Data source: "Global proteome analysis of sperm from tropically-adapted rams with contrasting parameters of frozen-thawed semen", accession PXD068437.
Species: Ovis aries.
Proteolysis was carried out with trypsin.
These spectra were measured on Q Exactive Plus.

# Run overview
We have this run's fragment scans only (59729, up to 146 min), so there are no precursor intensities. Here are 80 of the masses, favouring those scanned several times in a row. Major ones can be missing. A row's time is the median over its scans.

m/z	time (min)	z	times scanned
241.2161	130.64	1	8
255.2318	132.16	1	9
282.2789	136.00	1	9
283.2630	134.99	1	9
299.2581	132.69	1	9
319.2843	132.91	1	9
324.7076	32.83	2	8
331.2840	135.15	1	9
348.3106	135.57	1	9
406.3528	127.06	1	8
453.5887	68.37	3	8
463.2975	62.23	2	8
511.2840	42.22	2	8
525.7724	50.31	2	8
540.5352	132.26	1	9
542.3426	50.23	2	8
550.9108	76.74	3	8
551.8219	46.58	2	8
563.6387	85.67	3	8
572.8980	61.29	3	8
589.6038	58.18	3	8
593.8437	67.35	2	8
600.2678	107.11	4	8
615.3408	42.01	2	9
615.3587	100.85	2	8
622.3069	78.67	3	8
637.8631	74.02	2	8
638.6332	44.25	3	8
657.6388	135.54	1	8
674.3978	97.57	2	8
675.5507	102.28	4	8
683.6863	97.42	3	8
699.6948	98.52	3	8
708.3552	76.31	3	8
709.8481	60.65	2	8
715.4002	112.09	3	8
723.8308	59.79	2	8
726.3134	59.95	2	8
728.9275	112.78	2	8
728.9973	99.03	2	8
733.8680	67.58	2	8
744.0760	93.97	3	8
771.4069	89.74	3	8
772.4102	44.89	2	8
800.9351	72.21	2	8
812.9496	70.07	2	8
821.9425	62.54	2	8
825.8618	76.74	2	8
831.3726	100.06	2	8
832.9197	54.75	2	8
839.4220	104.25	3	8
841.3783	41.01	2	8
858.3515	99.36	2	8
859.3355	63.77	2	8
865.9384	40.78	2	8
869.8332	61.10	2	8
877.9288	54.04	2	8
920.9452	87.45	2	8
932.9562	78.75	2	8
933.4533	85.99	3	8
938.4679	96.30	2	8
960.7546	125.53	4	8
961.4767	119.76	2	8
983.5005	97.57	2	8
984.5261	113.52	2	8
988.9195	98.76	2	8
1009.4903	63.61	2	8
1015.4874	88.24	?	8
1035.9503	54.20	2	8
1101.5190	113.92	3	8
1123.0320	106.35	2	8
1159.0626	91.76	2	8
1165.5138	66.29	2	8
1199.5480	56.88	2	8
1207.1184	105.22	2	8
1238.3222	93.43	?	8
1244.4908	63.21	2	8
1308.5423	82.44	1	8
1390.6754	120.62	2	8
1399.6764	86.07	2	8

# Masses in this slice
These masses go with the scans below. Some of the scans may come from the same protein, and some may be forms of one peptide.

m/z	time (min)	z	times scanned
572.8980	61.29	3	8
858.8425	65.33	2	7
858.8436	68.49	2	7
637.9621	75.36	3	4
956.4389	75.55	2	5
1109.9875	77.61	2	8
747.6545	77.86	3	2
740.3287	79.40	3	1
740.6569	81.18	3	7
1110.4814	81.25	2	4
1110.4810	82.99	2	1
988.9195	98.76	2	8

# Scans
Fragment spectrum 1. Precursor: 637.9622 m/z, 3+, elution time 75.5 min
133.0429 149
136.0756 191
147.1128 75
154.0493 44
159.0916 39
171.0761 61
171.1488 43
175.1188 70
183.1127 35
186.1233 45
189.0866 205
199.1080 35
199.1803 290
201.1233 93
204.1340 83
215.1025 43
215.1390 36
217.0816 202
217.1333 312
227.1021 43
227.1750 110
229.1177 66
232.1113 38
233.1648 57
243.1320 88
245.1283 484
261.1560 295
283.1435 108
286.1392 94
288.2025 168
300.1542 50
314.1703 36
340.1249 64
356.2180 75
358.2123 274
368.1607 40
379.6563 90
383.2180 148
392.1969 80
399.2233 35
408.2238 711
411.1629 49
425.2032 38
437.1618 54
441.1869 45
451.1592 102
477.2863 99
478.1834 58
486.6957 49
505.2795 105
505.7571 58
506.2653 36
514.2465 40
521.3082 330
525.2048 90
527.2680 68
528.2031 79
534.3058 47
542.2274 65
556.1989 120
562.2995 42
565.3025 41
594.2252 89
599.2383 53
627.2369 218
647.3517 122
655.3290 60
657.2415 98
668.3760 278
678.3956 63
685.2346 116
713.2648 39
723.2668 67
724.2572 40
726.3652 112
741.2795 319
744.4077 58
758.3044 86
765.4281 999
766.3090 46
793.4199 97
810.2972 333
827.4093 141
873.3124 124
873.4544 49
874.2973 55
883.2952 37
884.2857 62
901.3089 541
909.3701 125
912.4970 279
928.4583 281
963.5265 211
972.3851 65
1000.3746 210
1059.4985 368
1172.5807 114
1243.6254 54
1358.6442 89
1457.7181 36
Peptide call: SESDHANC[Carbamidomethyl]VFPFIFGGK
Estimated confidence: 99%
Peak assignments: 133.0429 immonium C(cam) | 147.1128 y1 | 186.1233 y2-H2O | 189.0866 a2 | 204.1340 y2 | 217.0816 b2 | 217.1333 internal FP-CO | 245.1283 internal FP | 261.1560 y3 | 340.1249 internal SDH | 358.2123 internal PFI | 383.2180 y7^2+ | 392.1969 internal FPF | 408.2238 y4 | 411.1629 internal SDHA | 451.1592 b8^2+ | 505.2795 internal FPFI | 521.3082 y5 | 528.2031 a5 | 556.1989 b5 | 562.2995 internal PFIFG | 599.2383 a6 | 627.2369 b6 | 668.3760 y6 | 723.2668 b7-H2O | 724.2572 b7-NH3 | 741.2795 b7 | 765.4281 y7 | 873.3124 a8 | 883.2952 b8-H2O | 884.2857 b8-NH3 | 901.3089 b8 | 912.4970 y8 | 972.3851 a9 | 1000.3746 b9

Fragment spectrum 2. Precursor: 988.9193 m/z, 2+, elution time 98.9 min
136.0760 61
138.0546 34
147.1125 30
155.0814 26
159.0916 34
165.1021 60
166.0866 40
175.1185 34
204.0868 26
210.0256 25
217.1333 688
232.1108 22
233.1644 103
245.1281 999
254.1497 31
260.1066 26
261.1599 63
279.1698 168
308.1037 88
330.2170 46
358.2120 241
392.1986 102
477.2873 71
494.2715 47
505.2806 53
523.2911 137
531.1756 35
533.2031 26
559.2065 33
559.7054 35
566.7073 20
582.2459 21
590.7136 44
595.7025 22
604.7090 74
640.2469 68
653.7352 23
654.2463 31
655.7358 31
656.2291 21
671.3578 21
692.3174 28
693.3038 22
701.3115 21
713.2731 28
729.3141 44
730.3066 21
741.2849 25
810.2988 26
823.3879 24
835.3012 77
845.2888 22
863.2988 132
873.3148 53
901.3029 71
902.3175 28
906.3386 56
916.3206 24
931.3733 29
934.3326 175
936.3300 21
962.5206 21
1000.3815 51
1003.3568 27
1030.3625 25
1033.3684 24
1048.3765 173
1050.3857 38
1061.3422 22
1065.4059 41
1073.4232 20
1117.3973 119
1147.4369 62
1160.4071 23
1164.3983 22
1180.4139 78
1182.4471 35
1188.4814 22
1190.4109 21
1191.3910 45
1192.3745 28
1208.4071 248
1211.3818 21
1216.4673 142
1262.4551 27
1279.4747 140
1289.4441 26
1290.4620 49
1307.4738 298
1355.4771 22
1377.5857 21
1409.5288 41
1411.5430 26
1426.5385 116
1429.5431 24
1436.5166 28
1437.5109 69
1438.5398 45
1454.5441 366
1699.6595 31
Peptide call: FC[Carbamidomethyl]SESDHANC[Carbamidomethyl]VFPFIF
Estimated confidence: 99%
Peak assignments: 166.0866 y1 | 261.1599 y2-H2O | 279.1698 y2 | 308.1037 b2 | 358.2120 internal PFI | 392.1986 internal FPF | 505.2806 y4-H2O | 523.2911 y4 | 595.7025 b10-H2O^2+ | 604.7090 b10^2+ | 654.2463 b11^2+ | 835.3012 a7 | 845.2888 b7-H2O | 863.2988 b7 | 906.3386 a8 | 916.3206 b8-H2O | 934.3326 b8 | 1030.3625 b9-H2O | 1048.3765 b9 | 1180.4139 a10 | 1191.3910 b10-NH3 | 1208.4071 b10 | 1279.4747 a11 | 1290.4620 b11-NH3 | 1307.4738 b11 | 1437.5109 b12-NH3 | 1454.5441 b12

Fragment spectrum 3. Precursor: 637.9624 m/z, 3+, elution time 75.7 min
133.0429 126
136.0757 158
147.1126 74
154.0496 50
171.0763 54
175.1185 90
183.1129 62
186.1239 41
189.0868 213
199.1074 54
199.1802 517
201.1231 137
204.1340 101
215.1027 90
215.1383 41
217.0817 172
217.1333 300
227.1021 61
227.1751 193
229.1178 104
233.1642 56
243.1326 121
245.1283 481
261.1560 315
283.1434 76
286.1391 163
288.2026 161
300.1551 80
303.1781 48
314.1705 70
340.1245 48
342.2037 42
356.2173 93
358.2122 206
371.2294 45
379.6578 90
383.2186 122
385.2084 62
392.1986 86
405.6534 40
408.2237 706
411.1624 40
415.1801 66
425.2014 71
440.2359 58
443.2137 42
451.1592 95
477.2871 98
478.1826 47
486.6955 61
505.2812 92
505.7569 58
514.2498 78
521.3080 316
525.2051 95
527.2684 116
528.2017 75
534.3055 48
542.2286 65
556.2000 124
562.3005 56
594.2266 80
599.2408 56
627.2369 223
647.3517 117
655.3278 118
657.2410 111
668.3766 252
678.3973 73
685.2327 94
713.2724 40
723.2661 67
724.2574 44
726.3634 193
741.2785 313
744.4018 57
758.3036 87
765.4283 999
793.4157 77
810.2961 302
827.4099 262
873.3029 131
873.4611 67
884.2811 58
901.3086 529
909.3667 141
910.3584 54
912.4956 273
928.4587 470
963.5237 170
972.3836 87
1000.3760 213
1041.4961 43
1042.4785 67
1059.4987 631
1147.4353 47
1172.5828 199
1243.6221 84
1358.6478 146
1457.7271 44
Same precursor as scan 1 and at about the same time. Shared peaks include that scan's y2, y3, y4, y5, y6, y7, y7^2+ and y8.
Peptide call: SESDHANC[Carbamidomethyl]VFPFIFGGK
Estimated confidence: 99%
Peak assignments: 133.0429 immonium C(cam) | 147.1126 y1 | 186.1239 y2-H2O | 189.0868 a2 | 204.1340 y2 | 217.0817 b2 | 261.1560 y3 | 340.1245 internal SDH | 358.2122 internal PFI | 383.2186 y7^2+ | 392.1986 internal FPF | 408.2237 y4 | 411.1624 internal SDHA | 451.1592 b8^2+ | 505.2812 internal FPFI | 521.3080 y5 | 528.2017 a5 | 556.2000 b5 | 562.3005 internal PFIFG | 599.2408 a6 | 627.2369 b6 | 668.3766 y6 | 723.2661 b7-H2O | 724.2574 b7-NH3 | 741.2785 b7 | 765.4283 y7 | 884.2811 b8-NH3 | 901.3086 b8 | 912.4956 y8 | 972.3836 a9 | 1000.3760 b9

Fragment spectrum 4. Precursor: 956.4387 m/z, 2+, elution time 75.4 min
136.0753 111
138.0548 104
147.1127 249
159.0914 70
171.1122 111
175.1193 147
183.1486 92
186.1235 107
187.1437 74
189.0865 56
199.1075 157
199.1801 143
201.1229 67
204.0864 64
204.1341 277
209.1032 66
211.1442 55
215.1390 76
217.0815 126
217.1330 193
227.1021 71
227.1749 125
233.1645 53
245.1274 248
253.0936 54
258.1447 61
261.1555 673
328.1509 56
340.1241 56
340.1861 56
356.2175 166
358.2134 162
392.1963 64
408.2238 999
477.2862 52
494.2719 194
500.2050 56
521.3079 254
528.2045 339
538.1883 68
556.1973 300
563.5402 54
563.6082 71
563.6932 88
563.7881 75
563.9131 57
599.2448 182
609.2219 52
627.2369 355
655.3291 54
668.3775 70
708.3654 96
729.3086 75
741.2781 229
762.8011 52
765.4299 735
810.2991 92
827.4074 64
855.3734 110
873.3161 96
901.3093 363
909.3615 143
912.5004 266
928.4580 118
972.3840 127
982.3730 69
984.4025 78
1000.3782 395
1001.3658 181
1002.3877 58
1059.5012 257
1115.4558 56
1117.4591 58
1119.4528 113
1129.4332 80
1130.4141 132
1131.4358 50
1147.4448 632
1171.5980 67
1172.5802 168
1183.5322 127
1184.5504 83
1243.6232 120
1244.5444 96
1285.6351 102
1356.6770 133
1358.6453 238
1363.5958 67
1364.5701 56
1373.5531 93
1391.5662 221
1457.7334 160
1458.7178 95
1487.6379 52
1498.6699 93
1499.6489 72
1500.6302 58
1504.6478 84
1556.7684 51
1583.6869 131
Same neutral mass as scan 1, in a different charge state and at about the same time. The peaks in common include scan 1's y1, y2, y3, y4, y5, y6, y7 and y8.
Peptide call: SESDHANC[Carbamidomethyl]VFPFIFGGK
Estimated confidence: 99%
Peak assignments: 147.1127 y1 | 186.1235 y2-H2O | 189.0865 a2 | 204.1341 y2 | 209.1032 internal HA | 217.0815 b2 | 217.1330 internal FP-CO | 245.1274 internal FP | 253.0936 internal DH | 261.1555 y3 | 340.1241 internal SDH | 358.2134 internal PFI | 392.1963 internal FPF | 408.2238 y4 | 521.3079 y5 | 528.2045 a5 | 538.1883 b5-H2O | 556.1973 b5 | 599.2448 a6 | 609.2219 b6-H2O | 627.2369 b6 | 668.3775 y6 | 741.2781 b7 | 765.4299 y7 | 873.3161 a8 | 901.3093 b8 | 912.5004 y8 | 972.3840 a9 | 982.3730 b9-H2O | 1000.3782 b9 | 1119.4528 a10 | 1129.4332 b10-H2O | 1130.4141 b10-NH3 | 1147.4448 b10 | 1171.5980 y10 | 1285.6351 y11 | 1356.6770 y12 | 1373.5531 b12-H2O | 1391.5662 b12 | 1487.6379 b13-NH3 | 1504.6478 b13

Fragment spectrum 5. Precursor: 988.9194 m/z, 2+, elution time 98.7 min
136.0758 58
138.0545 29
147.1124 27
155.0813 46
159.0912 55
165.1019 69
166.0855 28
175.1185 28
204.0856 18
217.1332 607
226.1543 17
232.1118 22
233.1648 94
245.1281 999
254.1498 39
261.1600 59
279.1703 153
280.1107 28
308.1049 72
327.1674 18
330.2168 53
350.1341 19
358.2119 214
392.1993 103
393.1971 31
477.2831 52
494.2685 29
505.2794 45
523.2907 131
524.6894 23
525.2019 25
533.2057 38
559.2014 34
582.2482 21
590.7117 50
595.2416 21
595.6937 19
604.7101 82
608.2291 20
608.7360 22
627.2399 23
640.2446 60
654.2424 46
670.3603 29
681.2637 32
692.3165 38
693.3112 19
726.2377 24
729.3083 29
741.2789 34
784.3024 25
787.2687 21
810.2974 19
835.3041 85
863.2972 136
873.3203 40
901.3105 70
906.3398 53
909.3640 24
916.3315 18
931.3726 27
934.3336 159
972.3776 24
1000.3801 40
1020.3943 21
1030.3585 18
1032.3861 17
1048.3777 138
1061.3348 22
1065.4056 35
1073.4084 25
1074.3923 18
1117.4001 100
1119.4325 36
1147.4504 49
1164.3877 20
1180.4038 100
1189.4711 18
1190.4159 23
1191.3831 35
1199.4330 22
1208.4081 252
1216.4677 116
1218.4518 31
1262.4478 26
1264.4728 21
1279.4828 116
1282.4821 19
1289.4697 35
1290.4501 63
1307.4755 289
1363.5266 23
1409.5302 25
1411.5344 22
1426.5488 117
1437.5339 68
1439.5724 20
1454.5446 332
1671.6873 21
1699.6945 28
The same precursor as scan 2 and at about the same time. Shared peaks include that scan's b10, b10^2+, b11, b11^2+, b12, y1, y2 and y4.
Peptide call: FC[Carbamidomethyl]SESDHANC[Carbamidomethyl]VFPFIF
Estimated confidence: 99%
Peak assignments: 166.0855 y1 | 261.1600 y2-H2O | 279.1703 y2 | 280.1107 a2 | 308.1049 b2 | 358.2119 internal PFI | 392.1993 internal FPF | 505.2794 y4-H2O | 523.2907 y4 | 524.6894 b9^2+ | 604.7101 b10^2+ | 654.2424 b11^2+ | 670.3603 y5 | 726.2377 b6 | 835.3041 a7 | 863.2972 b7 | 906.3398 a8 | 916.3315 b8-H2O | 934.3336 b8 | 1030.3585 b9-H2O | 1048.3777 b9 | 1191.3831 b10-NH3 | 1208.4081 b10 | 1279.4828 a11 | 1289.4697 b11-H2O | 1290.4501 b11-NH3 | 1307.4755 b11 | 1426.5488 a12 | 1454.5446 b12

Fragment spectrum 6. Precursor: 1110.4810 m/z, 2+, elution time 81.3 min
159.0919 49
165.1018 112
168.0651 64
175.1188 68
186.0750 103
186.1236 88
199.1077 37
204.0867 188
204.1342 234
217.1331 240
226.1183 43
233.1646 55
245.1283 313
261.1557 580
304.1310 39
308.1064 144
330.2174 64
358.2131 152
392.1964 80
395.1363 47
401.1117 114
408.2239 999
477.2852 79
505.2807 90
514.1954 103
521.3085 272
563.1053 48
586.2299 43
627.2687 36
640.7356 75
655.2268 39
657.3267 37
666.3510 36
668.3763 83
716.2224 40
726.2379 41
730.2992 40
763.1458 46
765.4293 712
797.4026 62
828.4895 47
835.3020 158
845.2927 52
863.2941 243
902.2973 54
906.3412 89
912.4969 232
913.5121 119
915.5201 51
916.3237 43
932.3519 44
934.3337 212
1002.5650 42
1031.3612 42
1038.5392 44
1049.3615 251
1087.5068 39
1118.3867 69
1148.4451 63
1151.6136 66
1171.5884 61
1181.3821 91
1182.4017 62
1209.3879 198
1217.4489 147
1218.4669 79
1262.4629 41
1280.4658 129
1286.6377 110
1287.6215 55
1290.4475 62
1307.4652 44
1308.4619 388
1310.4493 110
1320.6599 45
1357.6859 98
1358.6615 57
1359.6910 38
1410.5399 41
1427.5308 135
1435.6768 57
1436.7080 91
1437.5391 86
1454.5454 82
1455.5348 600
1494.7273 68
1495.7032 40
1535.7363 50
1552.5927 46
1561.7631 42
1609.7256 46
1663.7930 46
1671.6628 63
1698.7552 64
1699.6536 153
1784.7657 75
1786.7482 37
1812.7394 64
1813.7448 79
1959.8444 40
Against scan 5, this peptide measures about 243.12 Da heavier. Shared peaks include scan 5's b2, b6, b7 and b8.
Peptide call: FC[Carbamidomethyl]SESDHAN[Deamidated]C[Carbamidomethyl]VFPFIFGGK
Estimated confidence: 99%
Peak assignments: 186.1236 y2-H2O | 204.1342 y2 | 217.1331 internal FP-CO | 245.1283 internal FP | 261.1557 y3 | 308.1064 b2 | 358.2131 internal PFI | 392.1964 internal FPF | 395.1363 b3 | 408.2239 y4 | 505.2807 internal FPFI | 521.3085 y5 | 668.3763 y6 | 726.2379 b6 | 765.4293 y7 | 835.3020 a7 | 845.2927 b7-H2O | 863.2941 b7 | 906.3412 a8 | 912.4969 y8 | 916.3237 b8-H2O | 934.3337 b8 | 1031.3612 b9-H2O | 1049.3615 b9 | 1171.5884 y10 | 1209.3879 b10 | 1280.4658 a11 | 1286.6377 y11 | 1290.4475 b11-H2O | 1308.4619 b11 | 1427.5308 a12 | 1437.5391 b12-H2O | 1455.5348 b12 | 1494.7273 y13 | 1552.5927 b13 | 1609.7256 y14 | 1671.6628 a14 | 1699.6536 b14 | 1812.7394 b15 | 1813.7448 b15 M+1

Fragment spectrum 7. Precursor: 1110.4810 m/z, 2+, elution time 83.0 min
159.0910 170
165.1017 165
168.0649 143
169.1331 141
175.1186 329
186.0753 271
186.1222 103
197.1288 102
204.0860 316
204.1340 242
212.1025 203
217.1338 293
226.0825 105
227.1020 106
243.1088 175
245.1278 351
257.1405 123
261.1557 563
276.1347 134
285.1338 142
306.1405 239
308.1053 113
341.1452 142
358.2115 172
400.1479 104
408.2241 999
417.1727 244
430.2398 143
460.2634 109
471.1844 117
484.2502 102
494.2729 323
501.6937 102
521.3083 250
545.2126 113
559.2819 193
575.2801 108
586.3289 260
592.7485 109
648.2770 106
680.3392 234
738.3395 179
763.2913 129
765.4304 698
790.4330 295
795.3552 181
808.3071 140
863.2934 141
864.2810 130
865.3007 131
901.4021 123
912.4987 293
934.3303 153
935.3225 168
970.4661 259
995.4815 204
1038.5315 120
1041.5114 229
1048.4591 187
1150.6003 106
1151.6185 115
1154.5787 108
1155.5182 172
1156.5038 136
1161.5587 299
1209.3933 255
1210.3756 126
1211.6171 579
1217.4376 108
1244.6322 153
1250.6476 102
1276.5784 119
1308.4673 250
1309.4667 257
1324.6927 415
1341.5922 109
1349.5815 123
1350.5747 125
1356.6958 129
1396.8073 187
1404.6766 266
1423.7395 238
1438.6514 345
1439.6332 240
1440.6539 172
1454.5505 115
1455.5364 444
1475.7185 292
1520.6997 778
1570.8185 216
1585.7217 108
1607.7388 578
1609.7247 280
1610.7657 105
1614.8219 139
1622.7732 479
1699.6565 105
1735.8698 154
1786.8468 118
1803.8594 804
Peptide call: none found

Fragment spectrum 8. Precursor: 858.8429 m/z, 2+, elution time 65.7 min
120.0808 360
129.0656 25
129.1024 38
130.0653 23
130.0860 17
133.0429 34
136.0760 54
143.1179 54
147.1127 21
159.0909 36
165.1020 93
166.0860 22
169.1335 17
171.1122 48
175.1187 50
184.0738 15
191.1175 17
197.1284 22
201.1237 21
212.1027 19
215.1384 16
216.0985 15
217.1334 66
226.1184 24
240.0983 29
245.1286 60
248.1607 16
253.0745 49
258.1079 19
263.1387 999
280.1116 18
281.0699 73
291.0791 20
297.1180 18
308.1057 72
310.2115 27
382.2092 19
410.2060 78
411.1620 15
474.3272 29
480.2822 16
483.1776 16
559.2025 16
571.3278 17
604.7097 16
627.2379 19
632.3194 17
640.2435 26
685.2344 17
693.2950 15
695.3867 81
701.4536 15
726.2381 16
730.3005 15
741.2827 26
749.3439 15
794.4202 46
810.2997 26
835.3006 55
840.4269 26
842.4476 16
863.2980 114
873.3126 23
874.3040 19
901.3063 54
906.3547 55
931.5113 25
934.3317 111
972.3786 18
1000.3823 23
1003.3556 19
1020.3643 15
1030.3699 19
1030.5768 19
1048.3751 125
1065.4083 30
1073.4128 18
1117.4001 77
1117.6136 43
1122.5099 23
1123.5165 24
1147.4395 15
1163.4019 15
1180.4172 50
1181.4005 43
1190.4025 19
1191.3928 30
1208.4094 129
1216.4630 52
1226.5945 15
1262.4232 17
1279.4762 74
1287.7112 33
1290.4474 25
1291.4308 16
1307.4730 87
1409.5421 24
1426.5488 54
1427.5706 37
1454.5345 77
Against scan 2, this peptide measures about 260.15 Da lighter. Recurring here: scan 2's b7, b8, b9, b10, b10^2+, b11, b12 and y1. Moved by the same mass: that scan's y4 to 263.1387 (y2 here).
Peptide call: FC[Carbamidomethyl]SESDHANC[Carbamidomethyl]VFPF
Estimated confidence: 99%
Peak assignments: 120.0808 immonium F | 133.0429 immonium C(cam) | 166.0860 y1 | 245.1286 y2-H2O | 263.1387 y2 | 280.1116 a2 | 308.1057 b2 | 410.2060 y3 | 411.1620 internal SDHA | 483.1776 internal HANC[Carbamidomethyl] | 604.7097 b10^2+ | 726.2381 b6 | 835.3006 a7 | 863.2980 b7 | 934.3317 b8 | 1030.3699 b9-H2O | 1048.3751 b9 | 1180.4172 a10 | 1190.4025 b10-H2O | 1208.4094 b10 | 1279.4762 a11 | 1290.4474 b11-NH3 | 1307.4730 b11 | 1426.5488 a12 | 1454.5345 b12

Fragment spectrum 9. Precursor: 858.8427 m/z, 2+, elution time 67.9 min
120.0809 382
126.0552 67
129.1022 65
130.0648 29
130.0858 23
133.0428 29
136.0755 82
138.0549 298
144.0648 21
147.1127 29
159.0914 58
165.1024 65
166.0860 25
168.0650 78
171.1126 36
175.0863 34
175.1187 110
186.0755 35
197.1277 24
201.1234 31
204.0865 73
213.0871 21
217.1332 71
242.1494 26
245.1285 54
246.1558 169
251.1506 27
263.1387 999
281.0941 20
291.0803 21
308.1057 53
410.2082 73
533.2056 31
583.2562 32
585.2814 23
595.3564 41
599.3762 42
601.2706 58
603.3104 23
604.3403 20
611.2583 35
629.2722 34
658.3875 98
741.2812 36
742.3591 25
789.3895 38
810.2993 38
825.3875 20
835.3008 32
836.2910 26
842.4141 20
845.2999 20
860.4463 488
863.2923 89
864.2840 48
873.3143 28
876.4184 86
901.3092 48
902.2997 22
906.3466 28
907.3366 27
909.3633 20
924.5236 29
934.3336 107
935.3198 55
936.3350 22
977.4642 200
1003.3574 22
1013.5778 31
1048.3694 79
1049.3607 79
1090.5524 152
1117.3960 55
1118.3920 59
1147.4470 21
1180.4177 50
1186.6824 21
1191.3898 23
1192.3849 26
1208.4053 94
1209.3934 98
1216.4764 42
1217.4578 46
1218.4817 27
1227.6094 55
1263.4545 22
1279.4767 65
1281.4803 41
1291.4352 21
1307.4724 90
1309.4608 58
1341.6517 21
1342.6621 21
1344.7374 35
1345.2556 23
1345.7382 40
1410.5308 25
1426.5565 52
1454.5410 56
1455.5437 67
Same precursor as scan 8, but 2 min later. Shared peaks include that scan's b8, b9, b10, b11, b12, y1, y2 and y3.
Peptide call: FC[Carbamidomethyl]SESDHANC[Carbamidomethyl]VFPF
Estimated confidence: 99%
Peak assignments: 120.0809 immonium F | 133.0428 immonium C(cam) | 166.0860 y1 | 245.1285 y2-H2O | 263.1387 y2 | 308.1057 b2 | 410.2082 y3 | 835.3008 a7 | 863.2923 b7 | 934.3336 b8 | 1048.3694 b9 | 1180.4177 a10 | 1191.3898 b10-NH3 | 1192.3849 b10-NH3 M+1 | 1208.4053 b10 | 1279.4767 a11 | 1307.4724 b11 | 1426.5565 a12 | 1454.5410 b12 | 1455.5437 b12 M+1

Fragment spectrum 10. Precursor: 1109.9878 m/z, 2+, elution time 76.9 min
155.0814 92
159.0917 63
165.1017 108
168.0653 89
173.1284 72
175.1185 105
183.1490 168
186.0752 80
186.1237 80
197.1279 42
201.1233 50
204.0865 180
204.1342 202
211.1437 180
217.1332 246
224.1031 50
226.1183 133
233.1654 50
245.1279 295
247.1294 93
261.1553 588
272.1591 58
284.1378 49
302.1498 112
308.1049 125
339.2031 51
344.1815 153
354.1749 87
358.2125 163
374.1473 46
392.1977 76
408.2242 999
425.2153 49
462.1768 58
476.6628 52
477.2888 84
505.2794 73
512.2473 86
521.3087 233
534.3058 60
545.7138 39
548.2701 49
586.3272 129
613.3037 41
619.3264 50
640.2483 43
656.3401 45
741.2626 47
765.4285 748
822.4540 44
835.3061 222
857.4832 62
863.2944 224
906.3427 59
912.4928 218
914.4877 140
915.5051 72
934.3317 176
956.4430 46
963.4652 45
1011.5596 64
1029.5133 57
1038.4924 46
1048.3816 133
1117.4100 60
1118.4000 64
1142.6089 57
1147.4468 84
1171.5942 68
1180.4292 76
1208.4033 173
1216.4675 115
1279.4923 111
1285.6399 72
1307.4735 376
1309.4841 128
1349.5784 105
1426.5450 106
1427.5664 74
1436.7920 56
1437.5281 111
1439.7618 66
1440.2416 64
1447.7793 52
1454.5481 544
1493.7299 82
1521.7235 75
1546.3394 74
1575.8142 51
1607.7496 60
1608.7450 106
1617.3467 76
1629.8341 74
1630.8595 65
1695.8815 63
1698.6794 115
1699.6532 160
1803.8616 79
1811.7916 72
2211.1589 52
Relative to scan 6, the neutral mass is about 0.99 Da lighter. The peaks in common include that scan's b8, y2, y3, y4, y5, y7, y8 and y10. Shifted by that mass: scan 6's b9 to 1048.3816, b10 to 1208.4033, b11 to 1307.4735, b12 to 1454.5481, b14 to 1698.6794.
Peptide call: FC[Carbamidomethyl]SESDHANC[Carbamidomethyl]VFPFIFGGK
Estimated confidence: 99%
Peak assignments: 186.1237 y2-H2O | 204.1342 y2 | 217.1332 internal FP-CO | 245.1279 internal FP | 261.1553 y3 | 308.1049 b2 | 358.2125 internal PFI | 374.1473 internal NC[Carbamidomethyl]V | 392.1977 internal FPF | 408.2242 y4 | 505.2794 internal FPFI | 521.3087 y5 | 619.3264 internal PFIFGG | 765.4285 y7 | 835.3061 a7 | 863.2944 b7 | 906.3427 a8 | 912.4928 y8 | 934.3317 b8 | 956.4430 y17^2+ | 1011.5596 y9 | 1048.3816 b9 | 1171.5942 y10 | 1208.4033 b10 | 1285.6399 y11 | 1307.4735 b11 | 1426.5450 a12 | 1437.5281 b12-NH3 | 1454.5481 b12 | 1493.7299 y13 | 1608.7450 y14 | 1698.6794 b14

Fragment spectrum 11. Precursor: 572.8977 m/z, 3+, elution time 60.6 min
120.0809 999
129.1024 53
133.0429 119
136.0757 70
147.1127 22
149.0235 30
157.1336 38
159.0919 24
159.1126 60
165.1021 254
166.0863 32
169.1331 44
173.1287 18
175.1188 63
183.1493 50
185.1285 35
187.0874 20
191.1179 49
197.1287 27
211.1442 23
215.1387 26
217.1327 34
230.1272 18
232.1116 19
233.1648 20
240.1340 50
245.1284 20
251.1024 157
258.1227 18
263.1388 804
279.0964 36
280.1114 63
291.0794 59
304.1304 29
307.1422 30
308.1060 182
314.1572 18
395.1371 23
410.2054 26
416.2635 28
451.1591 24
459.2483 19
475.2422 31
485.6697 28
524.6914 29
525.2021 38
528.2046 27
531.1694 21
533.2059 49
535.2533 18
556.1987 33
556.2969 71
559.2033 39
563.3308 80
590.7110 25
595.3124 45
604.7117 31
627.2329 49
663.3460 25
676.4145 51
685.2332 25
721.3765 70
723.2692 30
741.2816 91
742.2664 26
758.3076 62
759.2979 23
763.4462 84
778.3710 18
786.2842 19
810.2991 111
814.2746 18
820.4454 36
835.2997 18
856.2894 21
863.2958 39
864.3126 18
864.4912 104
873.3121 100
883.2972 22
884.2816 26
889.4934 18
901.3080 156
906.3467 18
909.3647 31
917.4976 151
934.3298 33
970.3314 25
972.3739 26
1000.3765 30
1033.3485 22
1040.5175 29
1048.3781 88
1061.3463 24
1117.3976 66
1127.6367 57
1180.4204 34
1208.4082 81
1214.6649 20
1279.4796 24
Same neutral mass as scan 8, at another charge, but 5 min earlier. Recurring here: that scan's b7, b8, b9, b10, b10^2+, y1, y2 and y3.
Peptide call: FC[Carbamidomethyl]SESDHANC[Carbamidomethyl]VFPF
Estimated confidence: 99%
Peak assignments: 120.0809 immonium F | 133.0429 immonium C(cam) | 166.0863 y1 | 245.1284 y2-H2O | 263.1388 y2 | 280.1114 a2 | 308.1060 b2 | 395.1371 b3 | 410.2054 y3 | 524.6914 b9^2+ | 604.7117 b10^2+ | 835.2997 a7 | 863.2958 b7 | 934.3298 b8 | 1048.3781 b9 | 1180.4204 a10 | 1208.4082 b10

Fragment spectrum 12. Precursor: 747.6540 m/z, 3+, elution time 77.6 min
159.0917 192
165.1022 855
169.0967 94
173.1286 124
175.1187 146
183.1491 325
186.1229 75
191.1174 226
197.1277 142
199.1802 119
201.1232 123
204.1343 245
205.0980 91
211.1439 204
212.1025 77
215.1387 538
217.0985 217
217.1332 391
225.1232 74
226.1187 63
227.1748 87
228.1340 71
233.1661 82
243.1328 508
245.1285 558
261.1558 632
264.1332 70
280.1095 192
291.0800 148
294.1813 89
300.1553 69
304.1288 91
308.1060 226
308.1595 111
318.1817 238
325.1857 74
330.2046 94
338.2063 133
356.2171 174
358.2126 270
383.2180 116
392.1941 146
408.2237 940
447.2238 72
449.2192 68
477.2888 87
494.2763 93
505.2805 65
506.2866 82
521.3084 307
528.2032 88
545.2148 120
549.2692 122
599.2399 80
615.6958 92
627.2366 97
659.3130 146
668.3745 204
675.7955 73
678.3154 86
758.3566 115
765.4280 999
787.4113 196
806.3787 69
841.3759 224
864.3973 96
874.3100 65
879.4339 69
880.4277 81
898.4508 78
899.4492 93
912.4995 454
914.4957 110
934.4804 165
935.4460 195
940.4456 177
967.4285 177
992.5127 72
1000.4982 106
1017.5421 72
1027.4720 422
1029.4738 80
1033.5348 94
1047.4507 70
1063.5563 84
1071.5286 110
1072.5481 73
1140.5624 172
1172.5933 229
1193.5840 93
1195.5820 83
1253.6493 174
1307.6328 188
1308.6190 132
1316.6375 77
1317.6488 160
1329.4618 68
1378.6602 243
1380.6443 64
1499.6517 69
Peptide call: unknown

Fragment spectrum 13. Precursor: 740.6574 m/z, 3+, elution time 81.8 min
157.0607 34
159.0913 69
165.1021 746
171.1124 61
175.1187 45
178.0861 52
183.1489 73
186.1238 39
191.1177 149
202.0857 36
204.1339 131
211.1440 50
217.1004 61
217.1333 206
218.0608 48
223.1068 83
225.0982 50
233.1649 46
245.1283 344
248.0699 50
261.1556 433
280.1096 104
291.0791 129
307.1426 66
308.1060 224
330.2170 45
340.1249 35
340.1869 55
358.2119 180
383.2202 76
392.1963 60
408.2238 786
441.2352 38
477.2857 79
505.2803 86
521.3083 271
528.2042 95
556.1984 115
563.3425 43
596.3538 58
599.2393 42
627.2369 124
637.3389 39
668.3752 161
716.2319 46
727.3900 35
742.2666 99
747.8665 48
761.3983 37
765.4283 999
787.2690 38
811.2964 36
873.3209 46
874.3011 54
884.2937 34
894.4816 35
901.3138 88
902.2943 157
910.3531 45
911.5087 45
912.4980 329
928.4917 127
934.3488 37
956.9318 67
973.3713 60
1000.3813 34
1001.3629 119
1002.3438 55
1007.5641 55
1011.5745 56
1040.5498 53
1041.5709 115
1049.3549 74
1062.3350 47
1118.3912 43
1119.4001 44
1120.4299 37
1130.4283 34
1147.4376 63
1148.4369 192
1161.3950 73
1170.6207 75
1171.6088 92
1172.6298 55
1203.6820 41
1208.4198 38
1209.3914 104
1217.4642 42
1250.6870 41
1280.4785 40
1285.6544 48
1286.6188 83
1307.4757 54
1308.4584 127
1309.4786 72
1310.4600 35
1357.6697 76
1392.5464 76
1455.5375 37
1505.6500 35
Same neutral mass as scan 6, in a different charge state and at about the same time. Recurring here: scan 6's y3, y4, y5, y6, y7, y8, y10 and y11.
Peptide call: FC[Carbamidomethyl]SESDHAN[Deamidated]C[Carbamidomethyl]VFPFIFGGK
Estimated confidence: 98%
Peak assignments: 186.1238 y2-H2O | 204.1339 y2 | 217.1333 internal FP-CO | 245.1283 internal FP | 248.0699 internal C[Carbamidomethyl]S | 261.1556 y3 | 280.1096 a2 | 308.1060 b2 | 340.1249 internal SDH | 358.2119 internal PFI | 383.2202 y7^2+ | 392.1963 internal FPF | 408.2238 y4 | 505.2803 internal FPFI | 521.3083 y5 | 668.3752 y6 | 747.8665 y13^2+ | 765.4283 y7 | 912.4980 y8 | 934.3488 b8 | 956.9318 y17^2+ | 1011.5745 y9 | 1049.3549 b9 | 1171.6088 y10 | 1209.3914 b10 | 1286.6188 y11 | 1308.4584 b11 | 1357.6697 y12 | 1455.5375 b12

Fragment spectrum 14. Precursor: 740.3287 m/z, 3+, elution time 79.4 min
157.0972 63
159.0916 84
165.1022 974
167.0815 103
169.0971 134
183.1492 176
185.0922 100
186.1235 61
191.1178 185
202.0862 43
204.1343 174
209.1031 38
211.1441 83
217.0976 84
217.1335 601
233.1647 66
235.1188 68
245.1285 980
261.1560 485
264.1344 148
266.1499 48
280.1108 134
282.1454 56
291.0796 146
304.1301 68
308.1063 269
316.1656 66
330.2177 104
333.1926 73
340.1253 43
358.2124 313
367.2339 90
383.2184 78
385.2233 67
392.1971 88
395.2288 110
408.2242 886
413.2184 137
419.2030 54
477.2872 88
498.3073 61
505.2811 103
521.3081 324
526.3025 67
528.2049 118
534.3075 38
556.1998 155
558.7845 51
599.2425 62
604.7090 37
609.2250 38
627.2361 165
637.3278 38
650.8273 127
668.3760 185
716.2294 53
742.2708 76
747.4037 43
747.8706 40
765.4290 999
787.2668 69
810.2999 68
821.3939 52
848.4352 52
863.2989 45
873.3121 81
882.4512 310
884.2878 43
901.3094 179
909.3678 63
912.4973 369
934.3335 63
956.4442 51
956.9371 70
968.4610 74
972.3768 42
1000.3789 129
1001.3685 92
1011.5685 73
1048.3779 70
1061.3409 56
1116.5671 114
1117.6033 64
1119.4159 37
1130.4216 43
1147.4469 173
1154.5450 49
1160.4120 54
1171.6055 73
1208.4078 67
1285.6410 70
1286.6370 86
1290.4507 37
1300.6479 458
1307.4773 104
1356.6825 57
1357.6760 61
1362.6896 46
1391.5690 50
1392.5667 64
The same neutral mass as scan 10, in a different charge state, but 2 min later. The peaks in common include scan 10's y4, y5, y7, y8, y9, y10, y11 and y17^2+.
Peptide call: FC[Carbamidomethyl]SESDHANC[Carbamidomethyl]VFPFIFGGK
Estimated confidence: 99%
Peak assignments: 186.1235 y2-H2O | 204.1343 y2 | 261.1560 y3 | 280.1108 a2 | 308.1063 b2 | 340.1253 internal SDH | 358.2124 internal PFI | 383.2184 y7^2+ | 392.1971 internal FPF | 408.2242 y4 | 505.2811 internal FPFI | 521.3081 y5 | 604.7090 b10^2+ | 668.3760 y6 | 765.4290 y7 | 863.2989 b7 | 912.4973 y8 | 934.3335 b8 | 956.4442 y17^2+ | 1011.5685 y9 | 1048.3779 b9 | 1171.6055 y10 | 1208.4078 b10 | 1285.6410 y11 | 1286.6370 y11 M+1 | 1290.4507 b11-NH3 | 1307.4773 b11 | 1356.6825 y12 | 1357.6760 y12 M+1

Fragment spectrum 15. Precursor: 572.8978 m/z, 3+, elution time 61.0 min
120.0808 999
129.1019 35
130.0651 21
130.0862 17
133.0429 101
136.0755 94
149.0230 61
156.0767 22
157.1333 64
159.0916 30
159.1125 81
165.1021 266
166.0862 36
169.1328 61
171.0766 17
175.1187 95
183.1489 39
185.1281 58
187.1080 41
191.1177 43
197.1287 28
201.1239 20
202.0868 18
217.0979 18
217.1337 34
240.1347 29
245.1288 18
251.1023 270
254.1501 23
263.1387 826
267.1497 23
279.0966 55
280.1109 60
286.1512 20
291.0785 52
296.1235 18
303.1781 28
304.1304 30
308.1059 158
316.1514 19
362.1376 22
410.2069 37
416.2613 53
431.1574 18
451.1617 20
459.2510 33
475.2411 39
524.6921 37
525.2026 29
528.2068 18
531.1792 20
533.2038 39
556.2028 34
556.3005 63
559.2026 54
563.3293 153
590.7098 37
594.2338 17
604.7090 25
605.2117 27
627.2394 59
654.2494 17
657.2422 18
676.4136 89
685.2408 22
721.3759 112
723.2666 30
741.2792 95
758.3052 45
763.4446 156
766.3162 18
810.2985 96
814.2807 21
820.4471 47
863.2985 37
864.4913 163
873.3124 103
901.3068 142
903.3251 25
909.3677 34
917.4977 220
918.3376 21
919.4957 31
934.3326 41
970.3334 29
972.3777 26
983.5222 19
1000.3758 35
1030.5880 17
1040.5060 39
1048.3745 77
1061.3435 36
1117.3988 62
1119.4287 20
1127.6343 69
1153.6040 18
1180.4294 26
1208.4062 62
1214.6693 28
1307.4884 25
The same precursor as scan 11 and at about the same time. Shared peaks include scan 11's b8, b9, b9^2+, b10, b10^2+, y1, y2 and y3.
Peptide call: FC[Carbamidomethyl]SESDHANC[Carbamidomethyl]VFPF
Estimated confidence: 99%
Peak assignments: 120.0808 immonium F | 133.0429 immonium C(cam) | 166.0862 y1 | 245.1288 y2-H2O | 263.1387 y2 | 280.1109 a2 | 308.1059 b2 | 410.2069 y3 | 524.6921 b9^2+ | 604.7090 b10^2+ | 605.2117 b10^2+ M+1 | 766.3162 y6-NH3 | 863.2985 b7 | 934.3326 b8 | 1048.3745 b9 | 1208.4062 b10

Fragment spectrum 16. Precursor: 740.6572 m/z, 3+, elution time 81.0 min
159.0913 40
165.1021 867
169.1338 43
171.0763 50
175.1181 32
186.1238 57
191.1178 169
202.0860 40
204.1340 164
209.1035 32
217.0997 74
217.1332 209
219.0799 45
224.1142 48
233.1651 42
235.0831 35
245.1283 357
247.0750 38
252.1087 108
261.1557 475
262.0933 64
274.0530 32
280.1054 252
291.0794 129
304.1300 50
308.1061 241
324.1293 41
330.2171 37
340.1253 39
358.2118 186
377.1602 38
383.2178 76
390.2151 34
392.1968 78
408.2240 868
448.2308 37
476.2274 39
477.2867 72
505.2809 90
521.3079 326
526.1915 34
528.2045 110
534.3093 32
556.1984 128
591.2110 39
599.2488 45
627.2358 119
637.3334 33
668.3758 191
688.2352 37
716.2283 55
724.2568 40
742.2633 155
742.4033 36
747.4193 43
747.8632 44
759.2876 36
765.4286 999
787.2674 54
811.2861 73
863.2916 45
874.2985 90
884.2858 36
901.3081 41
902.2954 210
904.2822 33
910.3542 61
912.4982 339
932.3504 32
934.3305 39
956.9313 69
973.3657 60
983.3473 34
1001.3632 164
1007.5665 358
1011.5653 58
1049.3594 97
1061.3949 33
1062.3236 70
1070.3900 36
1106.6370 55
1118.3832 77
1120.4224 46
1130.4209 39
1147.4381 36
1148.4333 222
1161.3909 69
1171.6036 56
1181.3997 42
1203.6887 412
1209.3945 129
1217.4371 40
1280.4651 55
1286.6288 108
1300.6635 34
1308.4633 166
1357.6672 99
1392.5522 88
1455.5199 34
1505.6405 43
Same precursor as scan 13. Shared peaks include scan 13's y7^2+, y8, y9, y10, y11, y12, y13^2+ and y17^2+.
Peptide call: FC[Carbamidomethyl]SESDHAN[Deamidated]C[Carbamidomethyl]VFPFIFGGK
Estimated confidence: 99%
Peak assignments: 186.1238 y2-H2O | 204.1340 y2 | 261.1557 y3 | 308.1061 b2 | 324.1293 internal DHA | 340.1253 internal SDH | 358.2118 internal PFI | 383.2178 y7^2+ | 390.2151 y4-H2O | 392.1968 internal FPF | 408.2240 y4 | 505.2809 internal FPFI | 521.3079 y5 | 668.3758 y6 | 747.8632 y13^2+ | 765.4286 y7 | 863.2916 b7 | 912.4982 y8 | 934.3305 b8 | 956.9313 y17^2+ | 1011.5653 y9 | 1049.3594 b9 | 1171.6036 y10 | 1181.3997 a10 | 1209.3945 b10 | 1280.4651 a11 | 1286.6288 y11 | 1308.4633 b11 | 1357.6672 y12 | 1455.5199 b12

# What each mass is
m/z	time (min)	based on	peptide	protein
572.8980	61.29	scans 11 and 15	FC[Carbamidomethyl]SESDHANC[Carbamidomethyl]VFPF	rsvp14
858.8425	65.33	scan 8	FC[Carbamidomethyl]SESDHANC[Carbamidomethyl]VFPF	rsvp14
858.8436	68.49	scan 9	FC[Carbamidomethyl]SESDHANC[Carbamidomethyl]VFPF	rsvp14
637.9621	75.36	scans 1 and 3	SESDHANC[Carbamidomethyl]VFPFIFGGK	rsvp14
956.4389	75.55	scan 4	SESDHANC[Carbamidomethyl]VFPFIFGGK	rsvp14
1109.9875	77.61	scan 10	FC[Carbamidomethyl]SESDHANC[Carbamidomethyl]VFPFIFGGK	rsvp14
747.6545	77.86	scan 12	not assigned	-
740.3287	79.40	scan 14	FC[Carbamidomethyl]SESDHANC[Carbamidomethyl]VFPFIFGGK	rsvp14
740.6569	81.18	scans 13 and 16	FC[Carbamidomethyl]SESDHAN[Deamidated]C[Carbamidomethyl]VFPFIFGGK	rsvp14
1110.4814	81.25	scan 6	FC[Carbamidomethyl]SESDHAN[Deamidated]C[Carbamidomethyl]VFPFIFGGK	rsvp14
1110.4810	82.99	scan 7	not assigned	-
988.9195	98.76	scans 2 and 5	FC[Carbamidomethyl]SESDHANC[Carbamidomethyl]VFPFIF	rsvp14

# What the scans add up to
- Scans 1, 2, 3, 4, 5, 6, 8, 9, 10, 11, 13, 14, 15 and 16: 4 peptides of Binder of sperm 1 (rsvp14, B7VBV2). These scans cover residues 80-98 of its 129 residues.